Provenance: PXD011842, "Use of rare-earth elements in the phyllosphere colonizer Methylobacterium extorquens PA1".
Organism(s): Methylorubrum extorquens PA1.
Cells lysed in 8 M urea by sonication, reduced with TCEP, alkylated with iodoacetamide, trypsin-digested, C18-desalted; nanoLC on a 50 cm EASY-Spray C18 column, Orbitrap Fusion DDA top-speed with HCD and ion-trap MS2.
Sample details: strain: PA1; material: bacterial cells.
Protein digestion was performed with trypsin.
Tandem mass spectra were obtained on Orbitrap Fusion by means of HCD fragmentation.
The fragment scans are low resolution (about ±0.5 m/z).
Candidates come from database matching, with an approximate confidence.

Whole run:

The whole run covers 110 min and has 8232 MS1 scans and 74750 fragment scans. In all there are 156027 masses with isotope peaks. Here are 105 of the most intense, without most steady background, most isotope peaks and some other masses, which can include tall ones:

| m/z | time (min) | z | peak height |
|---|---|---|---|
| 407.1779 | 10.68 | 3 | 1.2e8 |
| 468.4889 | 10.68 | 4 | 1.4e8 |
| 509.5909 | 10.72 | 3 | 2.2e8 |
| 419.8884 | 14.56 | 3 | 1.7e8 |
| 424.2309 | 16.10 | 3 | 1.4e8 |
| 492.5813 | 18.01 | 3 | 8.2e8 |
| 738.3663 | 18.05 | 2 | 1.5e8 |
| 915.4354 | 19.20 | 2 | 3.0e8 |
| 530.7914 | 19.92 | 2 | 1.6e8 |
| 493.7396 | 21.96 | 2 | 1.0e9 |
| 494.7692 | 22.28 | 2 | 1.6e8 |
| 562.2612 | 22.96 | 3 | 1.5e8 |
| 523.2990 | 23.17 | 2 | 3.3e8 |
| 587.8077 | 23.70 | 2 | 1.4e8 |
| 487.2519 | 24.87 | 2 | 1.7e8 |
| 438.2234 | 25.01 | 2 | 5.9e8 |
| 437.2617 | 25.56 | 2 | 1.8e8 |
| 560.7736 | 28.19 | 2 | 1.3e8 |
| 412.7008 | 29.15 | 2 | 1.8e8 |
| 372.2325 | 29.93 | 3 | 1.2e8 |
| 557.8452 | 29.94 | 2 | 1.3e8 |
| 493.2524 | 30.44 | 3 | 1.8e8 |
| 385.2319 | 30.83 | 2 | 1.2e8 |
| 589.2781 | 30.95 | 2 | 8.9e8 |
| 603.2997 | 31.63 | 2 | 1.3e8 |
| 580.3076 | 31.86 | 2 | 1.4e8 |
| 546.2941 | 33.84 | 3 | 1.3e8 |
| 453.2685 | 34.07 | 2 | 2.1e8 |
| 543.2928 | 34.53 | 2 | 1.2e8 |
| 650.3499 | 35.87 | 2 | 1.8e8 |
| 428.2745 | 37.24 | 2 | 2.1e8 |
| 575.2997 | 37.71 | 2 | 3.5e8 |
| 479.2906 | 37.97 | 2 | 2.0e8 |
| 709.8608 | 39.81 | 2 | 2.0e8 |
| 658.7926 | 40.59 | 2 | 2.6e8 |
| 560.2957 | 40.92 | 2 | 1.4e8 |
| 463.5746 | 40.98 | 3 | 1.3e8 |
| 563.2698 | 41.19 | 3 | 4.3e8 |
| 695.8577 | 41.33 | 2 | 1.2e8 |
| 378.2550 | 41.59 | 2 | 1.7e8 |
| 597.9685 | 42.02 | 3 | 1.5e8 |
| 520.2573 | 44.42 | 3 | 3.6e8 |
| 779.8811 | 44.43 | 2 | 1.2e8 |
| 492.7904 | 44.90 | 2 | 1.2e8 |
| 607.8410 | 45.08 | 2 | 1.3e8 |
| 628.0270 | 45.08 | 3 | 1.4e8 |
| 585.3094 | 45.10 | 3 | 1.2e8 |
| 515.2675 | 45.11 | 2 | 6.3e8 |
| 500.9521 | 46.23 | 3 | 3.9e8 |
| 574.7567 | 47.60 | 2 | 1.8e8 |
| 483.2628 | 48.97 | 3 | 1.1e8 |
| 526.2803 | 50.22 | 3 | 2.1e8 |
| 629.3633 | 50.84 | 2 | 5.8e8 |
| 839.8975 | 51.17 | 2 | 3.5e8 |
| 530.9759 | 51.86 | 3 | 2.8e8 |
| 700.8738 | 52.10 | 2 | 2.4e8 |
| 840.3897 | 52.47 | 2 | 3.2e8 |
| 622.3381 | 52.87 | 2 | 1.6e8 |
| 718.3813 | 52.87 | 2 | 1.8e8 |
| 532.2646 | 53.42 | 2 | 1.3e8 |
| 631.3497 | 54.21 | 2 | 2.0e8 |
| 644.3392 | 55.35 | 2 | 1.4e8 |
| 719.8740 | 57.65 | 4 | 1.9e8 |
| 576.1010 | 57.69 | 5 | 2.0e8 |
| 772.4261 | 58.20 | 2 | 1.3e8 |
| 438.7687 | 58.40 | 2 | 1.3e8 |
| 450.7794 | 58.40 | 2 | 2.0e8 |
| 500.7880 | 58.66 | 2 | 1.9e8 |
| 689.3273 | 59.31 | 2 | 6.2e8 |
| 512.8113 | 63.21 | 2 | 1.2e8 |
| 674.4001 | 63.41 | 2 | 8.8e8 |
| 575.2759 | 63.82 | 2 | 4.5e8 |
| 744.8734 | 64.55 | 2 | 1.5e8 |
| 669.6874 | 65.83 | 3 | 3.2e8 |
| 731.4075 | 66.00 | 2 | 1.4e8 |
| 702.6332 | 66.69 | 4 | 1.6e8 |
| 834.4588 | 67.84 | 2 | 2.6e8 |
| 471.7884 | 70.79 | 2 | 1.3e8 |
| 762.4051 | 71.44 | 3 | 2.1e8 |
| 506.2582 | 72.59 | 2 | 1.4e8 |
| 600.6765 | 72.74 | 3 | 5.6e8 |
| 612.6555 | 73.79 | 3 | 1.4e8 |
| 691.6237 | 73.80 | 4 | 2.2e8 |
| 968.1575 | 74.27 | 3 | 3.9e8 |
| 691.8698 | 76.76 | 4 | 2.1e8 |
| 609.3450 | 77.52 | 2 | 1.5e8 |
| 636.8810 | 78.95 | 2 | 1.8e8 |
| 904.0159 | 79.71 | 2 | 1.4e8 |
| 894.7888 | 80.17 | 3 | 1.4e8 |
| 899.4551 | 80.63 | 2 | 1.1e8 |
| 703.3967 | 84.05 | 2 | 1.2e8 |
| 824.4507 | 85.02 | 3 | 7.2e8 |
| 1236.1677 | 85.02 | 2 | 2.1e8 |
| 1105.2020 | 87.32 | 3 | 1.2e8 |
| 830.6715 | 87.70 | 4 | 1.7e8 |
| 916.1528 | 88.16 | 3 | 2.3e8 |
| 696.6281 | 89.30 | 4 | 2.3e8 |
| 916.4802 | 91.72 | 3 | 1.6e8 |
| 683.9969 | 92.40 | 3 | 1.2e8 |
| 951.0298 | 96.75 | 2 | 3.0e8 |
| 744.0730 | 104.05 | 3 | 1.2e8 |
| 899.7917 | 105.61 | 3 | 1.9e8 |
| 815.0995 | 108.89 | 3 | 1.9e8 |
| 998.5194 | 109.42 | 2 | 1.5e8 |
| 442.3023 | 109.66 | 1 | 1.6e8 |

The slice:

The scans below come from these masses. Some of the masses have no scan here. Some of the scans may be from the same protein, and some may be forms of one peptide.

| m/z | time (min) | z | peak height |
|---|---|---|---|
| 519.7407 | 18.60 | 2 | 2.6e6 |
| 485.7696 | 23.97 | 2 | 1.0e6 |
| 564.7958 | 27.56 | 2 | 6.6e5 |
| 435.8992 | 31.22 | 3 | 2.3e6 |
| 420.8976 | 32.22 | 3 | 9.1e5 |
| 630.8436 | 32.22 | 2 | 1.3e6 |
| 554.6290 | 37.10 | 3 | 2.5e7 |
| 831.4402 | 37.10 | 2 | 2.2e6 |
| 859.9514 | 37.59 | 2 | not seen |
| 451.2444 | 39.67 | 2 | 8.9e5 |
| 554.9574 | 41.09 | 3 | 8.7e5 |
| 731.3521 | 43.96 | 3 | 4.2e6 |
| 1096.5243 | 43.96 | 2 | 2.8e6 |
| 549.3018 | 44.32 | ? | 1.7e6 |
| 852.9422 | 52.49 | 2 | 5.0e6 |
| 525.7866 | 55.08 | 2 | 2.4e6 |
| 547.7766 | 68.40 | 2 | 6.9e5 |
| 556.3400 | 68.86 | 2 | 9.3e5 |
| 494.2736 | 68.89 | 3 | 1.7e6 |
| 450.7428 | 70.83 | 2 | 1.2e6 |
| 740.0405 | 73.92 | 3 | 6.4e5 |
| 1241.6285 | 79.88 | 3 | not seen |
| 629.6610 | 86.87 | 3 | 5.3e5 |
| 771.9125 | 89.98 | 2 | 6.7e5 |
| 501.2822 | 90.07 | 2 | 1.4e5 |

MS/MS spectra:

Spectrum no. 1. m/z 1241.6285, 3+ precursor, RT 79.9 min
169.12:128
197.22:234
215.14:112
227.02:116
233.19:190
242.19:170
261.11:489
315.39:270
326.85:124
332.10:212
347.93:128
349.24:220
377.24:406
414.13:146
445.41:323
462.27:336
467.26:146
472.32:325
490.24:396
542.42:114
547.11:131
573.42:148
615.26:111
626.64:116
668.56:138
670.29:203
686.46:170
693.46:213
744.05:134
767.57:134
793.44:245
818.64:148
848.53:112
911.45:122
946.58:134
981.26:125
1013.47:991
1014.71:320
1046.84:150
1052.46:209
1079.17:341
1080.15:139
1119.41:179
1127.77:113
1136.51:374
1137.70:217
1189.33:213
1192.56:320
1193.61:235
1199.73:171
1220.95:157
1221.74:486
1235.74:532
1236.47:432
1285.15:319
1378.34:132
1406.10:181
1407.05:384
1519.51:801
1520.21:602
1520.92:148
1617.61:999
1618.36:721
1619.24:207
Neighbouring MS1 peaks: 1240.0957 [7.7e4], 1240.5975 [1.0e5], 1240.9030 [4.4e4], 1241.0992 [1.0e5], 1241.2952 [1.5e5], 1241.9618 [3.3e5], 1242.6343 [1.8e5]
Peptide call: IFTGAPVPEGADAILIQ(deam)ENAEAEGETVTAREPAAAGR 35% or IFTGAPVPEGADAILIQEN(deam)AEAEGETVTAREPAAAGR 35% or IFTGAPVPEGADAILIQENAEAEGETVTAREPAAAGR at M+1 15%
Protein: Molybdopterin molybdenumtransferase (KEC54_26730, A0AAX3WIS7, Methylorubrum extorquens)
Labelled peaks under the best match: 215.14 -> y2-NH3; 233.19 -> a2; 261.11 -> b2; 414.13 -> y8 2+; 445.41 -> y5; 472.32 -> b5-H2O; 490.24 -> b5; 542.42 -> y6; 686.46 -> b7; 693.46 -> y14 2+; 793.44 -> y16 2+; 1013.47 -> y30 3+; 1136.51 -> y22 2+; 1189.33 -> b24-H2O 2+; 1192.56 -> y23 2+; 1199.73 -> y12; 1235.74 -> prec-H2O 3+; 1406.10 -> y28 2+; 1519.51 -> y30 2+; 1617.61 -> y32 2+

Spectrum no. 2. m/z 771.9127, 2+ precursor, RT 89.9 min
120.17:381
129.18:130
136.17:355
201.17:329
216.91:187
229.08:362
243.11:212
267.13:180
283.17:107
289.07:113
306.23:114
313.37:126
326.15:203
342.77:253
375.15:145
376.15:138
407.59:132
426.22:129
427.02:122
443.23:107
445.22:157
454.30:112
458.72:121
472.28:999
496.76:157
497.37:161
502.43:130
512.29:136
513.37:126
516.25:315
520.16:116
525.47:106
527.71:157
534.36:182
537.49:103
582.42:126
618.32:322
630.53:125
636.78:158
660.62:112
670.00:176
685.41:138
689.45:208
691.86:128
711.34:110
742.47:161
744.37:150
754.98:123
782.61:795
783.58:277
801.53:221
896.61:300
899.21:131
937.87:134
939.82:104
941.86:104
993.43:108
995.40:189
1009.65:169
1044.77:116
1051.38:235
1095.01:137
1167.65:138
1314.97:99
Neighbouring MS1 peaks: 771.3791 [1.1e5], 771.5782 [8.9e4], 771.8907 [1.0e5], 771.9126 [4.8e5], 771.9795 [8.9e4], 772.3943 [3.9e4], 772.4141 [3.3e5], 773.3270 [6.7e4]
Peptide call: DLFSALNPNVPLDK 99%
Protein: Putative L,D-transpeptidase catalytic domain (YkuD) (TK0001_6043, A0A2N9AZ53, Methylorubrum extorquens)
Labelled peaks: 120.17 -> immonium F; 129.18 -> y1-H2O; 201.17 -> a2; 229.08 -> b2; 375.15 -> y3; 445.22 -> b4-H2O; 454.30 -> y4-H2O; 472.28 -> y4; 516.25 -> b5-H2O; 534.36 -> b5; 685.41 -> y6; 744.37 -> b7-NH3; 782.61 -> y7; 783.58 -> y7 iso1; 896.61 -> y8; 1009.65 -> y9; 1167.65 -> y11; 1314.97 -> y12

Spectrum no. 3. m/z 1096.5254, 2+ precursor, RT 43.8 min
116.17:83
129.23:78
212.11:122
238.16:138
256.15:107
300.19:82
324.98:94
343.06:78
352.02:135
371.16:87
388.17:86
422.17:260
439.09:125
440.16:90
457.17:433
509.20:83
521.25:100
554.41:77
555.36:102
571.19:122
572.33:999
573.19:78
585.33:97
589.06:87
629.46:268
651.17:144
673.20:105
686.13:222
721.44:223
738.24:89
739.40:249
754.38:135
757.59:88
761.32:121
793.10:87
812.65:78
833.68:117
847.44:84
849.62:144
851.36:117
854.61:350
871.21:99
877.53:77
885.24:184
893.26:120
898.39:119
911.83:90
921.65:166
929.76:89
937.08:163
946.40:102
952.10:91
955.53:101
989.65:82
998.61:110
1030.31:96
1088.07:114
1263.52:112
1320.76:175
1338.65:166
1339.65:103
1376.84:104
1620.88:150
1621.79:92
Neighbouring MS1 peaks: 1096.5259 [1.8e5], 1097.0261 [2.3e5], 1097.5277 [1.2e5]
Peptide call: MLPHSLGGQSQTTPANPSASNP 90%
Protein: Uncharacterized protein (KEC54_13295, A0AAX3WQT9, Methylorubrum extorquens)
Labelled peaks: 116.17 -> y1; 212.11 -> y2-H2O; 300.19 -> y3-NH3; 371.16 -> y4-NH3; 388.17 -> y4; 457.17 -> y5-H2O; 554.41 -> y6-H2O; 555.36 -> y6-NH3; 572.33 -> y6; 573.19 -> y6 iso1; 739.40 -> y8-H2O; 757.59 -> y8; 854.61 -> y9; 921.65 -> b9; 955.53 -> y10; 1320.76 -> b13-H2O; 1338.65 -> b13; 1339.65 -> b13 iso1; 1620.88 -> b16; 1621.79 -> b16 iso1

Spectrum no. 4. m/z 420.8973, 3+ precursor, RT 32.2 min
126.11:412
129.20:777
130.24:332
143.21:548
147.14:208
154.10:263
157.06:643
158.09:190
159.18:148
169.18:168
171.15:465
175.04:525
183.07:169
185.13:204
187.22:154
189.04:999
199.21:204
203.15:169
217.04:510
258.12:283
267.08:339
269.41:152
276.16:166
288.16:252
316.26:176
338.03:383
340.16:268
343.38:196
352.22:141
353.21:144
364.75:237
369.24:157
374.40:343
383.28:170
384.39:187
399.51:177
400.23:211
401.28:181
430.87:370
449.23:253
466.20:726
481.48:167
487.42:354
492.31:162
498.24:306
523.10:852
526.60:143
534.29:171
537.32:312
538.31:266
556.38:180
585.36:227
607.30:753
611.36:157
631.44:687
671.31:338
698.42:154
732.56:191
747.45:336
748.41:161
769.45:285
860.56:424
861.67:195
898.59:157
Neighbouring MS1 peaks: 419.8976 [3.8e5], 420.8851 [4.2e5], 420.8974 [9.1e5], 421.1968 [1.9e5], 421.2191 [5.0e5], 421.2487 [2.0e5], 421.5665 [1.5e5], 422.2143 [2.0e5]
Peptide call: SEALLSRVEEK 99%
Protein: Uncharacterized protein (KEC54_13295, A0AAX3WQT9, Methylorubrum extorquens)
Labelled peaks: 129.20 -> y1-H2O; 147.14 -> y1; 189.04 -> a2; 203.15 -> y3 2+; 217.04 -> b2; 258.12 -> y2-H2O or b5 2+; 276.16 -> y2; 288.16 -> b3; 374.40 -> y6 2+; 383.28 -> b4-H2O; 430.87 -> y7 2+; 487.42 -> y8 2+; 523.10 -> y9 2+; 747.45 -> y6; 748.41 -> y6 iso1; 860.56 -> y7; 861.67 -> y7 iso1

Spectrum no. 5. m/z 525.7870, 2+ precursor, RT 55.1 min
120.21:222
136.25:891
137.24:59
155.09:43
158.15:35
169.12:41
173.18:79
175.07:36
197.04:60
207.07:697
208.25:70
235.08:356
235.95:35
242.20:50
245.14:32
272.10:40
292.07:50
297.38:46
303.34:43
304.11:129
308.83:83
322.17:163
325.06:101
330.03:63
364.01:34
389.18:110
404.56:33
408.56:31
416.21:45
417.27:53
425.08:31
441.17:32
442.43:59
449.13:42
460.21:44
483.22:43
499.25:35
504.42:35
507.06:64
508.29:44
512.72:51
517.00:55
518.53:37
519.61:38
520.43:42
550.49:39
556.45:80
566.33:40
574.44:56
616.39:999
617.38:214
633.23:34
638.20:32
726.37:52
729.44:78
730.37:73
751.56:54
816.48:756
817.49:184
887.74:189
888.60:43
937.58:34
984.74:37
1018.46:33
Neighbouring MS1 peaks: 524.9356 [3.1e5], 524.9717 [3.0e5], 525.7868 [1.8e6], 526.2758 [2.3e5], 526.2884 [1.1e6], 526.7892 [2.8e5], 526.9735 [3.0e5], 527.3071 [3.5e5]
Peptide call: no confident match

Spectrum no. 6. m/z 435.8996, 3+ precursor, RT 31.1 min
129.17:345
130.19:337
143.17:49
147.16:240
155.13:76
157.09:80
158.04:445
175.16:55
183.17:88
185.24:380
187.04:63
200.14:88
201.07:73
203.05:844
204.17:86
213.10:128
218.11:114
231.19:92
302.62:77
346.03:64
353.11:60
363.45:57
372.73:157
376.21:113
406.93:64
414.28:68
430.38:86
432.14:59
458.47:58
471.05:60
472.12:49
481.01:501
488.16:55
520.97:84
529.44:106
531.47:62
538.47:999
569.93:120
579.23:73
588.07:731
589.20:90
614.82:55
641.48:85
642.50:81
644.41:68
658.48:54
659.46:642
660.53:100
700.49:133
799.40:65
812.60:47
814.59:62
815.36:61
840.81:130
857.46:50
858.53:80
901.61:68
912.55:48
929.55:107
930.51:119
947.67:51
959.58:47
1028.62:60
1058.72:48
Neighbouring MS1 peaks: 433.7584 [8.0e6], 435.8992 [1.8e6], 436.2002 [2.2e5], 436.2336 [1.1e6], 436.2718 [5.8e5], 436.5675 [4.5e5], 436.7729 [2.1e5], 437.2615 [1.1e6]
Peptide call: MVDTDRIVGTAK 99%
Protein: CsbD-like domain-containing protein (BK022_13120, A0A1S1P3S1, Methylorubrum extorquens)
Labelled peaks: 129.17 -> y1-H2O; 147.16 -> y1; 200.14 -> y2-H2O; 203.05 -> a2; 213.10 -> b2-H2O; 218.11 -> y2; 231.19 -> b2; 346.03 -> b3; 372.73 -> y7 2+; 376.21 -> y4; 430.38 -> y8 2+; 481.01 -> y9 2+; 529.44 -> y10-H2O 2+; 538.47 -> y10 2+; 588.07 -> y11 2+; 912.55 -> b8-H2O; 930.51 -> b8

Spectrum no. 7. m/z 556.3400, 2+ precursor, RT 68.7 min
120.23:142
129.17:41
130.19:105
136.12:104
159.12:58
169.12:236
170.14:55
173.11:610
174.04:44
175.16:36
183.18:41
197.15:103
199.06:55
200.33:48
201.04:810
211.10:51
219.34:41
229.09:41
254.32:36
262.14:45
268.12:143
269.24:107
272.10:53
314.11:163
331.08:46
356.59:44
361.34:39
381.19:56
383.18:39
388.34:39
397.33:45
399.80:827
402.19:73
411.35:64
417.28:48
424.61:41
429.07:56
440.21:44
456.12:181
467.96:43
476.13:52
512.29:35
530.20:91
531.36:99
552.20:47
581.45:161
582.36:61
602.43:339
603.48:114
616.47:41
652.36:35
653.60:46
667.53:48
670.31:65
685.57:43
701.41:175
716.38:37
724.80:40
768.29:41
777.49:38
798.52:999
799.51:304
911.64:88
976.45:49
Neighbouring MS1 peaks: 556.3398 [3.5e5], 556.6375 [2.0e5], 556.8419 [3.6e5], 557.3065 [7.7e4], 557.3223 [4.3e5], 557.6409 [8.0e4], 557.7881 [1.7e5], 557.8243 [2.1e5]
Peptide call: SLLPVAEALAK 99%
Protein: Molybdopterin molybdenumtransferase (KEC54_26730, A0AAX3WIS7, Methylorubrum extorquens)
Labelled peaks: 129.17 -> y1-H2O; 130.19 -> y1-NH3; 173.11 -> a2; 183.18 -> b2-H2O; 201.04 -> b2; 314.11 -> b3; 399.80 -> y8 2+; 402.19 -> y4; 411.35 -> b4; 531.36 -> y5; 581.45 -> b6; 582.36 -> b6 iso1; 602.43 -> y6; 603.48 -> y6 iso1; 701.41 -> y7; 798.52 -> y8; 799.51 -> y8 iso1; 911.64 -> y9

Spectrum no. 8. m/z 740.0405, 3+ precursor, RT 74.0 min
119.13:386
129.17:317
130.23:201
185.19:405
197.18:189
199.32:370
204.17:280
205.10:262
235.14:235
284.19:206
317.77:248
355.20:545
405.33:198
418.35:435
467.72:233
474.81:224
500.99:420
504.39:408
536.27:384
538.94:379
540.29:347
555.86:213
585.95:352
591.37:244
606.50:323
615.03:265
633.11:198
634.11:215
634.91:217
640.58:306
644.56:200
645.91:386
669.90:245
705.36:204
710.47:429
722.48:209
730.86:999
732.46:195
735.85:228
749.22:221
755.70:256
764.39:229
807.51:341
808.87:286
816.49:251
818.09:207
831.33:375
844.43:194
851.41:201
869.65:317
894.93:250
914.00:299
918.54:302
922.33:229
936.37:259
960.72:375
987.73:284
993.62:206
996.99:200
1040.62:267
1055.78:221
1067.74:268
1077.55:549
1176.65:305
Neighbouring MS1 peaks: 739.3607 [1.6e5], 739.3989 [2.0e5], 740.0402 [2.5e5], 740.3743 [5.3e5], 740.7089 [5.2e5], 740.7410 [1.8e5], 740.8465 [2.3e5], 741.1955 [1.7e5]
Peptide call: LIGVC(cam)TDLGLVSEEYDVHAK 90%
Protein: Trehalase (KEC54_25845, A0AAX3WI83, Methylorubrum extorquens)
Labelled peaks: 129.17 -> y1-H2O; 199.32 -> a2; 284.19 -> b3; 355.20 -> y3; 615.03 -> b12 2+; 644.56 -> b6; 730.86 -> y13 2+; 732.46 -> y6; 816.49 -> b15-H2O 2+; 844.43 -> y7-NH3 or a8; 918.54 -> y16 2+; 987.73 -> y18-H2O 2+; 1077.55 -> y9; 1176.65 -> y10

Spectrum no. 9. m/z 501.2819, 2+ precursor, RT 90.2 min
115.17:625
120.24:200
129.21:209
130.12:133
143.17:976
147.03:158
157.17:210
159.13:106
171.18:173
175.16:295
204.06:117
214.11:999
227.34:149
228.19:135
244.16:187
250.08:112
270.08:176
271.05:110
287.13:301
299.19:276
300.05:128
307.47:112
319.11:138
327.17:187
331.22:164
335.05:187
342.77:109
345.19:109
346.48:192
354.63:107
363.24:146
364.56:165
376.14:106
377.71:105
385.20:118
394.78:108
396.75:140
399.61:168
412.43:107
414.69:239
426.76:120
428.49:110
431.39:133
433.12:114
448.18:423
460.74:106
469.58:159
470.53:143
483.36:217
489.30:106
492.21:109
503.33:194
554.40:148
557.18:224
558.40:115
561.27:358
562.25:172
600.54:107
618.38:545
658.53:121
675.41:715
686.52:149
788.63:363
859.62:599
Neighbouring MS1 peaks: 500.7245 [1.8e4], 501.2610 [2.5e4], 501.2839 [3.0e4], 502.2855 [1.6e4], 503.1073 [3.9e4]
Peptide call: no reliable match

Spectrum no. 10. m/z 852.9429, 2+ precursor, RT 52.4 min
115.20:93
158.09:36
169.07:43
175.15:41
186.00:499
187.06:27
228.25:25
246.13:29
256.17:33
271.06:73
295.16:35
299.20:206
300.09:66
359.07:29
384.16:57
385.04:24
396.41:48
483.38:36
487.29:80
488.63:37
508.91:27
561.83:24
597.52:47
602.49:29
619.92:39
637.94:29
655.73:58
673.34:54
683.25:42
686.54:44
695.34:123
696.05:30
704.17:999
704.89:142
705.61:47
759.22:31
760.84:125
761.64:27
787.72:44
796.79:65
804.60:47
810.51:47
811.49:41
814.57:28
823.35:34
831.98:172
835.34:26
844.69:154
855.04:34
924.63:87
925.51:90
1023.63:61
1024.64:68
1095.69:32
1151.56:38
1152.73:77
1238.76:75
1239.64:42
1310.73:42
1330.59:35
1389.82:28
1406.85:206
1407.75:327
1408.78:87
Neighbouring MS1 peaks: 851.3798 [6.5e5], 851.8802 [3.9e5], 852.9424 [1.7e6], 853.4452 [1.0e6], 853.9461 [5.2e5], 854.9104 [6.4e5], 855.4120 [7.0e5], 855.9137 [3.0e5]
Peptide call: (carb)-AALPASGAVNHADQLAR 90%
Protein: Uncharacterized protein (KEC54_13295, A0AAX3WQT9, Methylorubrum extorquens)
Labelled peaks: 115.20 -> b1; 175.15 -> y1; 186.00 -> b2; 228.25 -> y2-H2O; 246.13 -> y2; 299.20 -> b3; 396.41 -> b4; 487.29 -> y4; 602.49 -> y5; 619.92 -> y12 2+; 673.34 -> y6; 695.34 -> y14-H2O 2+ or y14-NH3 2+; 704.17 -> y14 2+; 760.84 -> y15 2+; 810.51 -> y7; 924.63 -> y8; 1023.63 -> y9; 1151.56 -> y11; 1238.76 -> y12; 1239.64 -> y12 iso1; 1389.82 -> y14-NH3; 1406.85 -> y14

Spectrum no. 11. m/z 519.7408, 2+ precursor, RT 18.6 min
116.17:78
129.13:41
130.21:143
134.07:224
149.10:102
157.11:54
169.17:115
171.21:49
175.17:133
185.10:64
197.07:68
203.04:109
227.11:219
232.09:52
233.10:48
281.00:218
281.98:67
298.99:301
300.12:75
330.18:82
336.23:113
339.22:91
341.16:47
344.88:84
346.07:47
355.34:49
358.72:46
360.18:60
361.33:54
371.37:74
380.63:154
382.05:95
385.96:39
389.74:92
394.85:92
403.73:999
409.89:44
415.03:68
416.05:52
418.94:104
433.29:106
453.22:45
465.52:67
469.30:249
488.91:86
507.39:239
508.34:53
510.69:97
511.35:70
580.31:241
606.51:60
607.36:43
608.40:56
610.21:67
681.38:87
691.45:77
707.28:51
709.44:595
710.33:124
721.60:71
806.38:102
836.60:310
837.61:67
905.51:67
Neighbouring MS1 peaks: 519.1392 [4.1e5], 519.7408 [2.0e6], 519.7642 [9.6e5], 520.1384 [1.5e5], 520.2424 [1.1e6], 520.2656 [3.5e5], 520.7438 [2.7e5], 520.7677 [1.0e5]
Peptide call: VVHEDEPVD 98%
Protein: Uncharacterized protein (BK022_05040, A0A1S1P8M3, Methylorubrum extorquens)
Labelled peaks: 134.07 -> y1; 171.21 -> a2; 330.18 -> y3; 336.23 -> b3; 403.73 -> b7 2+; 510.69 -> prec-H2O 2+; 580.31 -> b5; 681.38 -> a6; 691.45 -> b6-H2O; 709.44 -> b6; 710.33 -> b6 iso1; 806.38 -> b7; 905.51 -> b8

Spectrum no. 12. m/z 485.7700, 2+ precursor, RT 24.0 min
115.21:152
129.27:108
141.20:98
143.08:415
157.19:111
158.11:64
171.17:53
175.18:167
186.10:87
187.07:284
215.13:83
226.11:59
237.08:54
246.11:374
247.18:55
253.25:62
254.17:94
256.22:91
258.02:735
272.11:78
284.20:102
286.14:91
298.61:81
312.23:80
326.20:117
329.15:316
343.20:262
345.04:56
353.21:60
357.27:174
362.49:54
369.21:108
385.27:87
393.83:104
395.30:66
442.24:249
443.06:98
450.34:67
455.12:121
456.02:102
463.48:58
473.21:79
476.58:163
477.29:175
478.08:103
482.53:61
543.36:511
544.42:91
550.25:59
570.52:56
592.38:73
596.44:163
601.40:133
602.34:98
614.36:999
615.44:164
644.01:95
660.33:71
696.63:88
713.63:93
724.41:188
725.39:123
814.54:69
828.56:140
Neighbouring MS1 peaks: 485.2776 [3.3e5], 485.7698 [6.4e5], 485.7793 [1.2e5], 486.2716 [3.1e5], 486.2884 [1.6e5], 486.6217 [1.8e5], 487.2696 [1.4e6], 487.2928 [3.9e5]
Peptide call: AADVATVPAR 99%
Protein: Molybdopterin molybdenumtransferase (KEC54_26730, A0AAX3WIS7, Methylorubrum extorquens)
Labelled peaks: 143.08 -> b2; 157.19 -> y1-H2O; 175.18 -> y1; 246.11 -> y2; 258.02 -> b3; 272.11 -> y5 2+; 326.20 -> y3-NH3; 329.15 -> a4; 343.20 -> y3; 357.27 -> b4 or y7 2+; 442.24 -> y4; 443.06 -> y4 iso1; 450.34 -> y9 2+; 543.36 -> y5; 544.42 -> y5 iso1; 614.36 -> y6; 615.44 -> y6 iso1; 828.56 -> y8

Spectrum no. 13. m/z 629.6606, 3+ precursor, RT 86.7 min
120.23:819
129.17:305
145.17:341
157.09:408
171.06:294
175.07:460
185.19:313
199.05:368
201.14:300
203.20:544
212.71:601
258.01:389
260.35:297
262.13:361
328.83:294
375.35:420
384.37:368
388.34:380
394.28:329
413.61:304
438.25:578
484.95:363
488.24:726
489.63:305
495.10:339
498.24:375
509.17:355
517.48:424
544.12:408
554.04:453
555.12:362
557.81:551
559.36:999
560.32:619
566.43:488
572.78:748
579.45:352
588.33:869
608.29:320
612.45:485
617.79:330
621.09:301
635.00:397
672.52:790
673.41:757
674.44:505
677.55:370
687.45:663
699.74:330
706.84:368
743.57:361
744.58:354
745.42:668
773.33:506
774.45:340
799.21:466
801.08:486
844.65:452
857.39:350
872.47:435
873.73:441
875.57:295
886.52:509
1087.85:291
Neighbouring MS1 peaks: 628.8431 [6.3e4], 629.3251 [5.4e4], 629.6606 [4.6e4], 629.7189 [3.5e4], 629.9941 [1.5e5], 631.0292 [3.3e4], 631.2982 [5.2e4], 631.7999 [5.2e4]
Peptide call: none found

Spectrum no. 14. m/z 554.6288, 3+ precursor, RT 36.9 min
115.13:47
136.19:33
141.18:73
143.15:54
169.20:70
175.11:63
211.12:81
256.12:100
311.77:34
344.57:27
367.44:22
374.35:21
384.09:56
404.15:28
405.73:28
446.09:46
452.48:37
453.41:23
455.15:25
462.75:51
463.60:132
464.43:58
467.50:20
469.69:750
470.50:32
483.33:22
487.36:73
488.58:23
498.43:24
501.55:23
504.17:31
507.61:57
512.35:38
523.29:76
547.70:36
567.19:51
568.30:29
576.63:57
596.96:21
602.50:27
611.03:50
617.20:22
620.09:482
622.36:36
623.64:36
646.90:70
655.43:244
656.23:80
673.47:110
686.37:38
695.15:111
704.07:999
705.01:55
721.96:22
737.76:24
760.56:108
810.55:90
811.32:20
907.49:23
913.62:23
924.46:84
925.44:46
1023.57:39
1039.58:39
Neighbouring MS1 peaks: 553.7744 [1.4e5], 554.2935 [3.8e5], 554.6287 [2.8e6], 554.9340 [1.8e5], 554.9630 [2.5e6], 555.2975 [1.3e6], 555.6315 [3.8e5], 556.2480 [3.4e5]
Against scan 10, this peptide measures about 43.01 Da lighter. Shared peaks include scan 10's y5, y6, y7, y8, y9, y12 2+, y14 2+ and y15 2+. Shifted by that mass: that scan's b2 to 143.15, b3 to 256.12.
Peptide call: AALPASGAVNHADQLAR 99%
Protein: Uncharacterized protein (KEC54_13295, A0AAX3WQT9, Methylorubrum extorquens)
Labelled peaks: 115.13 -> a2; 143.15 -> b2; 175.11 -> y1; 256.12 -> b3; 462.75 -> y8 2+; 469.69 -> y14 3+; 487.36 -> y4; 512.35 -> y9 2+; 602.50 -> y5; 620.09 -> y12 2+; 655.43 -> y13 2+ or y6-H2O; 673.47 -> y6; 695.15 -> y14-H2O 2+; 704.07 -> y14 2+; 760.56 -> y15 2+; 810.55 -> y7; 924.46 -> y8; 925.44 -> y8 iso1; 1023.57 -> y9

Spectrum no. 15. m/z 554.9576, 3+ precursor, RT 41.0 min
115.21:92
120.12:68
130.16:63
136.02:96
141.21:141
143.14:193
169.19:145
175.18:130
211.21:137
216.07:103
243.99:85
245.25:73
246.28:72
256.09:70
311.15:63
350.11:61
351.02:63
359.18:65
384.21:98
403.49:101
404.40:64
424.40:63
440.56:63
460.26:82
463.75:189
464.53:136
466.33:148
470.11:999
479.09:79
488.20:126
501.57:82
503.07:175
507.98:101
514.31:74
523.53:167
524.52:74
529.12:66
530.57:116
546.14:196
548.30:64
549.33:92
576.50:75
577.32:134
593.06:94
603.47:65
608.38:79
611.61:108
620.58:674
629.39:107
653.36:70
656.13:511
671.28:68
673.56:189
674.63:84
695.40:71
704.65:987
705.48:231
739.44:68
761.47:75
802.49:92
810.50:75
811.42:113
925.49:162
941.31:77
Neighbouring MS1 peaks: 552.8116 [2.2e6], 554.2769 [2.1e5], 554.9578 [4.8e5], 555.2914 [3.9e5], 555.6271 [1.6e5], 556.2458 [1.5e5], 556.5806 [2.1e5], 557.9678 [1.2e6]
Against scan 14, the neutral mass is about 0.99 Da heavier. Shared peaks include scan 14's b2, y1, y12 2+ and y14 3+.
Peptide call: AALPASGAVNHADQ(deam)LAR 85% or AALPASGAVN(deam)HADQLAR 10%
The site of the modification is ambiguous.
Protein: Uncharacterized protein (KEC54_13295, A0AAX3WQT9, Methylorubrum extorquens)
Labelled peaks under the best match: 115.21 -> a2; 143.14 -> b2; 175.18 -> y1; 359.18 -> y3; 424.40 -> b5; 470.11 -> y14 3+; 488.20 -> y4; 507.98 -> y15 3+; 548.30 -> y10 2+; 549.33 -> prec-H2O 3+; 603.47 -> y5; 620.58 -> y12 2+; 656.13 -> y13 2+; 695.40 -> y14-H2O 2+; 704.65 -> y14 2+; 811.42 -> y7; 925.49 -> y8

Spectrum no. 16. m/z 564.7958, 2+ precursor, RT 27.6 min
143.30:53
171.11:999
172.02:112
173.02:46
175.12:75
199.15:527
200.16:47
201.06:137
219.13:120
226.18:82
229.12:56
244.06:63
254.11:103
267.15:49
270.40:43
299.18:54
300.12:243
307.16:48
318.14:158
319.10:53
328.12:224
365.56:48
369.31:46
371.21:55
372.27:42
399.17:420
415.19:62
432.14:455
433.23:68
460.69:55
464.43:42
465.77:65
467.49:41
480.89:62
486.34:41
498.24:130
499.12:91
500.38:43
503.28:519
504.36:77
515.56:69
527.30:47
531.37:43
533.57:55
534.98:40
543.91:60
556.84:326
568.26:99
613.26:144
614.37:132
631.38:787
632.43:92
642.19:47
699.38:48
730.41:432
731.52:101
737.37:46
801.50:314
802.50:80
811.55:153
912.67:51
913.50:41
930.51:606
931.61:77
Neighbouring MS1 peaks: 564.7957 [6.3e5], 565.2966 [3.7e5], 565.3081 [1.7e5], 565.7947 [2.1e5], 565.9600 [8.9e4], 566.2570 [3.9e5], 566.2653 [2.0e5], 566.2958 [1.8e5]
Peptide call: VVEAVQAPC(cam)R 99%
Protein: Conserved protein (Orf9) involved in biosynthesis of tetrahydromethanopterin (TK0001_4138, A0A2N9AU38, Methylorubrum extorquens)
Labelled peaks: 171.11 -> a2; 175.12 -> y1; 199.15 -> b2; 300.12 -> a3; 318.14 -> y2-NH3; 328.12 -> b3; 371.21 -> a4; 399.17 -> b4; 415.19 -> y3-NH3; 432.14 -> y3; 433.23 -> y3 iso1; 465.77 -> y8 2+; 498.24 -> b5; 503.28 -> y4; 504.36 -> y4 iso1; 613.26 -> y5-H2O; 631.38 -> y5; 632.43 -> y5 iso1; 730.41 -> y6; 731.52 -> y6 iso1; 801.50 -> y7; 802.50 -> y7 iso1; 930.51 -> y8; 931.61 -> y8 iso1

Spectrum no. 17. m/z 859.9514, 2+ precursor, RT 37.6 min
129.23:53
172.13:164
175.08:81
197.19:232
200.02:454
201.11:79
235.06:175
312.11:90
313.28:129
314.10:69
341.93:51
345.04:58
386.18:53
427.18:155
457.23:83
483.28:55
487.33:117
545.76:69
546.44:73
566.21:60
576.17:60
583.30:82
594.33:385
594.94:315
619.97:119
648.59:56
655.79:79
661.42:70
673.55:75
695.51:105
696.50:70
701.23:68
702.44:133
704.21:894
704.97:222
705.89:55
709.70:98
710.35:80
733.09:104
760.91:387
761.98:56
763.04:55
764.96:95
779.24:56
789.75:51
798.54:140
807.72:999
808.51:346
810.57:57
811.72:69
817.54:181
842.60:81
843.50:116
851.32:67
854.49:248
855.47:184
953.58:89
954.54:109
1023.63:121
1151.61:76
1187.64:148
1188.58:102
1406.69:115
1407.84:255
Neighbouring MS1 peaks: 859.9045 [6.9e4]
Compared with scan 14, this peptide measures about 57.02 Da heavier. Recurring here: that scan's y1, y4, y6, y7, y9, y12 2+ and y14 2+. Shifted by that mass: that scan's b2 to 200.02, b3 to 313.28.
Peptide call: (cam)-AALPASGAVNHADQLAR 85%
Protein: Uncharacterized protein (KEC54_13295, A0AAX3WQT9, Methylorubrum extorquens)
Labelled peaks: 129.23 -> b1; 172.13 -> a2; 175.08 -> y1; 200.02 -> b2; 313.28 -> b3; 487.33 -> y4; 576.17 -> y11 2+; 619.97 -> y12 2+; 673.55 -> y6; 704.21 -> y14 2+; 810.57 -> y7; 1023.63 -> y9; 1151.61 -> y11; 1406.69 -> y14

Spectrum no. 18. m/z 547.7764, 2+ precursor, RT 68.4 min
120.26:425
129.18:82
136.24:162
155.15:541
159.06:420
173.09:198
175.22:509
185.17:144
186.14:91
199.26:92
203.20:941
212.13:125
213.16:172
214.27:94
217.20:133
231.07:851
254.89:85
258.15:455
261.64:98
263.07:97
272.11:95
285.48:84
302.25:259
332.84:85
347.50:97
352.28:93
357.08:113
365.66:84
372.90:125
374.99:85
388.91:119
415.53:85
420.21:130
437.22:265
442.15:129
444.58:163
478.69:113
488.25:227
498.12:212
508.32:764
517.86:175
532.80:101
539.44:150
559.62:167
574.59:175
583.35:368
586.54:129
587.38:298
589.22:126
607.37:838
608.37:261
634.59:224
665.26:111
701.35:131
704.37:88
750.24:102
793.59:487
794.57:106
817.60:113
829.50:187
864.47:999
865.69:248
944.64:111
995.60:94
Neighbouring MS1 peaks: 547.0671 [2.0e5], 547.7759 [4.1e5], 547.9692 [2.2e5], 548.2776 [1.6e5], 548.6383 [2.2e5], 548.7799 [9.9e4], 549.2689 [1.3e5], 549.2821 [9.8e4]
Peptide call: VMAWVAFDR 99%
Protein: Trehalase (KEC54_25845, A0AAX3WI83, Methylorubrum extorquens)
Labelled peaks: 120.26 -> immonium F; 159.06 -> immonium W; 175.22 -> y1; 203.20 -> a2; 213.16 -> b2-H2O; 231.07 -> b2; 254.89 -> y4 2+; 302.25 -> b3; 420.21 -> y3-NH3; 437.22 -> y3; 488.25 -> b4; 508.32 -> y4; 587.38 -> b5; 607.37 -> y5; 608.37 -> y5 iso1; 793.59 -> y6; 794.57 -> y6 iso1; 864.47 -> y7; 995.60 -> y8

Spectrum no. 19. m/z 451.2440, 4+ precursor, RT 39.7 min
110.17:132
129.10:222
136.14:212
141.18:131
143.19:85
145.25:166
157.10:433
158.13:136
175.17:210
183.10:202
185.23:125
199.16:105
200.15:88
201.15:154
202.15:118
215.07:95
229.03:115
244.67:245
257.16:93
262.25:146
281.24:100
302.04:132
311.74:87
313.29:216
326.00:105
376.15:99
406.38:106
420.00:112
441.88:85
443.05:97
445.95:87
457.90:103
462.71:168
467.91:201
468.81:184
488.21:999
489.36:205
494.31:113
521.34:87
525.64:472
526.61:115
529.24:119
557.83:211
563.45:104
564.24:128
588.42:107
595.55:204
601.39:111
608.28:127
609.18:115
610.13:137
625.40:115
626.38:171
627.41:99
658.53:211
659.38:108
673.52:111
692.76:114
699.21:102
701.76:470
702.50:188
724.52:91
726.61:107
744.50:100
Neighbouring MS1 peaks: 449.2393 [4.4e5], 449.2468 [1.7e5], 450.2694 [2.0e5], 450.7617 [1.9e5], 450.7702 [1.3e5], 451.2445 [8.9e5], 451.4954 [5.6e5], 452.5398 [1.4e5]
Peptide call: LDTAPDRLPVVHPESR 95%
Protein: Molybdopterin molybdenumtransferase (KEC54_26730, A0AAX3WIS7, Methylorubrum extorquens)
Labelled peaks: 110.17 -> immonium H; 157.10 -> y1-H2O; 175.17 -> y1; 201.15 -> a2 or b4 2+; 229.03 -> b2; 262.25 -> y2; 441.88 -> b8 2+; 488.21 -> y4; 489.36 -> y4 iso1; 525.64 -> y14 3+; 595.55 -> y10 2+; 625.40 -> y5; 701.76 -> y12 2+; 724.52 -> y6

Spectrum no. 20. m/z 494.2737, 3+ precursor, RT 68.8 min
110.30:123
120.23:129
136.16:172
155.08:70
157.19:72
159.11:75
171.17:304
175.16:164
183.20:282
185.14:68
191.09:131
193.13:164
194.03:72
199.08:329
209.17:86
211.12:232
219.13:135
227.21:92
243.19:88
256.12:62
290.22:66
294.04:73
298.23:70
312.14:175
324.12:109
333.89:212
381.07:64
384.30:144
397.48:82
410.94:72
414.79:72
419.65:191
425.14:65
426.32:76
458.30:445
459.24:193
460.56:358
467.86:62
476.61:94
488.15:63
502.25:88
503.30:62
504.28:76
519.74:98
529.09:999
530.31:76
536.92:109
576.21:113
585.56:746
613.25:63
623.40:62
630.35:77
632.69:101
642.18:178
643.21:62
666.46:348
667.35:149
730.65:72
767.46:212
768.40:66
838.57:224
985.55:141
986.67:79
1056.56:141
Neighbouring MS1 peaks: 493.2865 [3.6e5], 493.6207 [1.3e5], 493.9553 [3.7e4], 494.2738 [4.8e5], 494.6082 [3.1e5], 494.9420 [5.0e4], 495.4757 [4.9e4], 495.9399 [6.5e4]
Peptide call: TPLLAFATHAPWR 99%
Protein: Conserved protein (Orf9) involved in biosynthesis of tetrahydromethanopterin (TK0001_4138, A0A2N9AU38, Methylorubrum extorquens)
Labelled peaks: 120.23 -> immonium F; 157.19 -> y1-H2O; 159.11 -> immonium W; 171.17 -> a2; 175.16 -> y1; 199.08 -> b2; 312.14 -> b3; 333.89 -> y5 2+; 384.30 -> y6 2+; 410.94 -> y7-H2O 2+; 419.65 -> y7 2+; 458.30 -> y3; 460.56 -> y12 3+; 467.86 -> b9-H2O 2+; 476.61 -> b9 2+; 529.09 -> y9 2+; 585.56 -> y10 2+; 642.18 -> y11 2+; 666.46 -> y5; 667.35 -> y5 iso1; 767.46 -> y6; 768.40 -> y6 iso1; 838.57 -> y7; 985.55 -> y8; 986.67 -> y8 iso1; 1056.56 -> y9

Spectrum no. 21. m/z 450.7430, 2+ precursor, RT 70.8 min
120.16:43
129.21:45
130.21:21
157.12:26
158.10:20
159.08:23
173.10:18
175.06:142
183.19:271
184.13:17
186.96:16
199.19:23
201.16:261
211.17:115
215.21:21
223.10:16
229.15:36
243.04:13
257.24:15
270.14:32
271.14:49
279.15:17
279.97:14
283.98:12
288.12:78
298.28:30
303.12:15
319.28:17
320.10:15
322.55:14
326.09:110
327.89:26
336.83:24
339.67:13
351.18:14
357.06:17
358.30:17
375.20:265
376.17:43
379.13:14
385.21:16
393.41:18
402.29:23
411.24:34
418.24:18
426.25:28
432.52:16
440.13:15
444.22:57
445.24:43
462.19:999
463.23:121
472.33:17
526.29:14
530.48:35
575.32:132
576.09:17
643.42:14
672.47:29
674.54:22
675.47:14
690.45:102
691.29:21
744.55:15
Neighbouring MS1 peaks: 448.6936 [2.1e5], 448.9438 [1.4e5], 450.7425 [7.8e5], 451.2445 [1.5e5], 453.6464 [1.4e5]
Peptide call: (pyro)-QVDLSSLR 99%
Protein: Uncharacterized protein (KEC54_13295, A0AAX3WQT9, Methylorubrum extorquens)
Labelled peaks: 157.12 -> y1-H2O; 175.06 -> y1; 183.19 -> a2; 211.17 -> b2; 270.14 -> y2-H2O; 271.14 -> y2-NH3; 326.09 -> b3; 375.20 -> y3; 376.17 -> y3 iso1; 411.24 -> a4; 444.22 -> y4-H2O; 462.19 -> y4; 463.23 -> y4 iso1; 575.32 -> y5; 690.45 -> y6; 691.29 -> y6 iso1

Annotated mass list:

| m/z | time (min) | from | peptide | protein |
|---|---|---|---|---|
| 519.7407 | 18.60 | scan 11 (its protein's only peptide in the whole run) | VVHEDEPVD | Uncharacterized protein (A0A1S1P8M3) (rests on one peptide) |
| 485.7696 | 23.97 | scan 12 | AADVATVPAR | Molybdopterin molybdenumtransferase (A0AAX3WIS7) |
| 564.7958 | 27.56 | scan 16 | VVEAVQAPC(cam)R | Conserved protein (Orf9) involved in biosynthesis of tetrahydromethanopterin (A0A2N9AU38) |
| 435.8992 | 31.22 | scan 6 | MVDTDRIVGTAK | CsbD-like domain-containing protein (A0A1S1P3S1) |
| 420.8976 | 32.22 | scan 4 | SEALLSRVEEK | Uncharacterized protein (A0AAX3WQT9) |
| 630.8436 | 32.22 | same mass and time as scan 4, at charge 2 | SEALLSRVEEK | Uncharacterized protein (A0AAX3WQT9) |
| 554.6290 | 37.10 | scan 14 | AALPASGAVNHADQLAR | Uncharacterized protein (A0AAX3WQT9) |
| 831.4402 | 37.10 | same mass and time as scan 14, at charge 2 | AALPASGAVNHADQLAR | Uncharacterized protein (A0AAX3WQT9) |
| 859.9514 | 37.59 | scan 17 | (cam)-AALPASGAVNHADQLAR | Uncharacterized protein (A0AAX3WQT9) |
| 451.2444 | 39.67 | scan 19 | LDTAPDRLPVVHPESR | Molybdopterin molybdenumtransferase (A0AAX3WIS7) |
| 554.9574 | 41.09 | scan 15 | AALPASGAVNHADQ(deam)LAR (site uncertain) | Uncharacterized protein (A0AAX3WQT9) |
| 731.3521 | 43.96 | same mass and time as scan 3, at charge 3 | MLPHSLGGQSQTTPANPSASNP | Uncharacterized protein (A0AAX3WQT9) |
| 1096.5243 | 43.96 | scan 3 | MLPHSLGGQSQTTPANPSASNP | Uncharacterized protein (A0AAX3WQT9) |
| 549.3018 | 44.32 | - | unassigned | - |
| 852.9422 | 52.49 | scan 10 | (carb)-AALPASGAVNHADQLAR | Uncharacterized protein (A0AAX3WQT9) |
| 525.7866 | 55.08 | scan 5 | unassigned | - |
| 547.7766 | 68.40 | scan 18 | VMAWVAFDR | Trehalase (A0AAX3WI83) |
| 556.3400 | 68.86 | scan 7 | SLLPVAEALAK | Molybdopterin molybdenumtransferase (A0AAX3WIS7) |
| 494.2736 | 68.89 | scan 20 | TPLLAFATHAPWR | Conserved protein (Orf9) involved in biosynthesis of tetrahydromethanopterin (A0A2N9AU38) |
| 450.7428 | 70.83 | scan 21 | (pyro)-QVDLSSLR | Uncharacterized protein (A0AAX3WQT9) |
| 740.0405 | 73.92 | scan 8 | LIGVC(cam)TDLGLVSEEYDVHAK | Trehalase (A0AAX3WI83) |
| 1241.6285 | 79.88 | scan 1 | IFTGAPVPEGADAILIQ(deam)ENAEAEGETVTAREPAAAGR (modification uncertain) | Molybdopterin molybdenumtransferase (A0AAX3WIS7) |
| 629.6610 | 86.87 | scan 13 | unassigned | - |
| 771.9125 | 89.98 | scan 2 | DLFSALNPNVPLDK | Putative L,D-transpeptidase catalytic domain (YkuD) (A0A2N9AZ53) |
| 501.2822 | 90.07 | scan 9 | unassigned | - |

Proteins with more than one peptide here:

- Scans 1, 7, 12 and 19: 4 peptides of Molybdopterin molybdenumtransferase (KEC54_26730, A0AAX3WIS7, Methylorubrum extorquens). These scans cover residues 2-12, 61-70, 95-131 and 352-367 of its 408 residues.
- Scans 3, 4, 10, 14, 15, 17 and 21: 4 peptides of Uncharacterized protein (KEC54_13295, A0AAX3WQT9, Methylorubrum extorquens). These scans cover residues 40-56, 71-81, 95-102 and 147-168 of its 168 residues.
- Scans 8 and 18: 2 peptides of Trehalase (KEC54_25845, A0AAX3WI83, Methylorubrum extorquens). These scans cover residues 403-411 and 550-569 of its 619 residues.
- Scans 16 and 20: 2 peptides of Conserved protein (Orf9) involved in biosynthesis of tetrahydromethanopterin (TK0001_4138, A0A2N9AU38, Methylorubrum extorquens). These scans cover residues 28-37 and 181-193 of its 344 residues.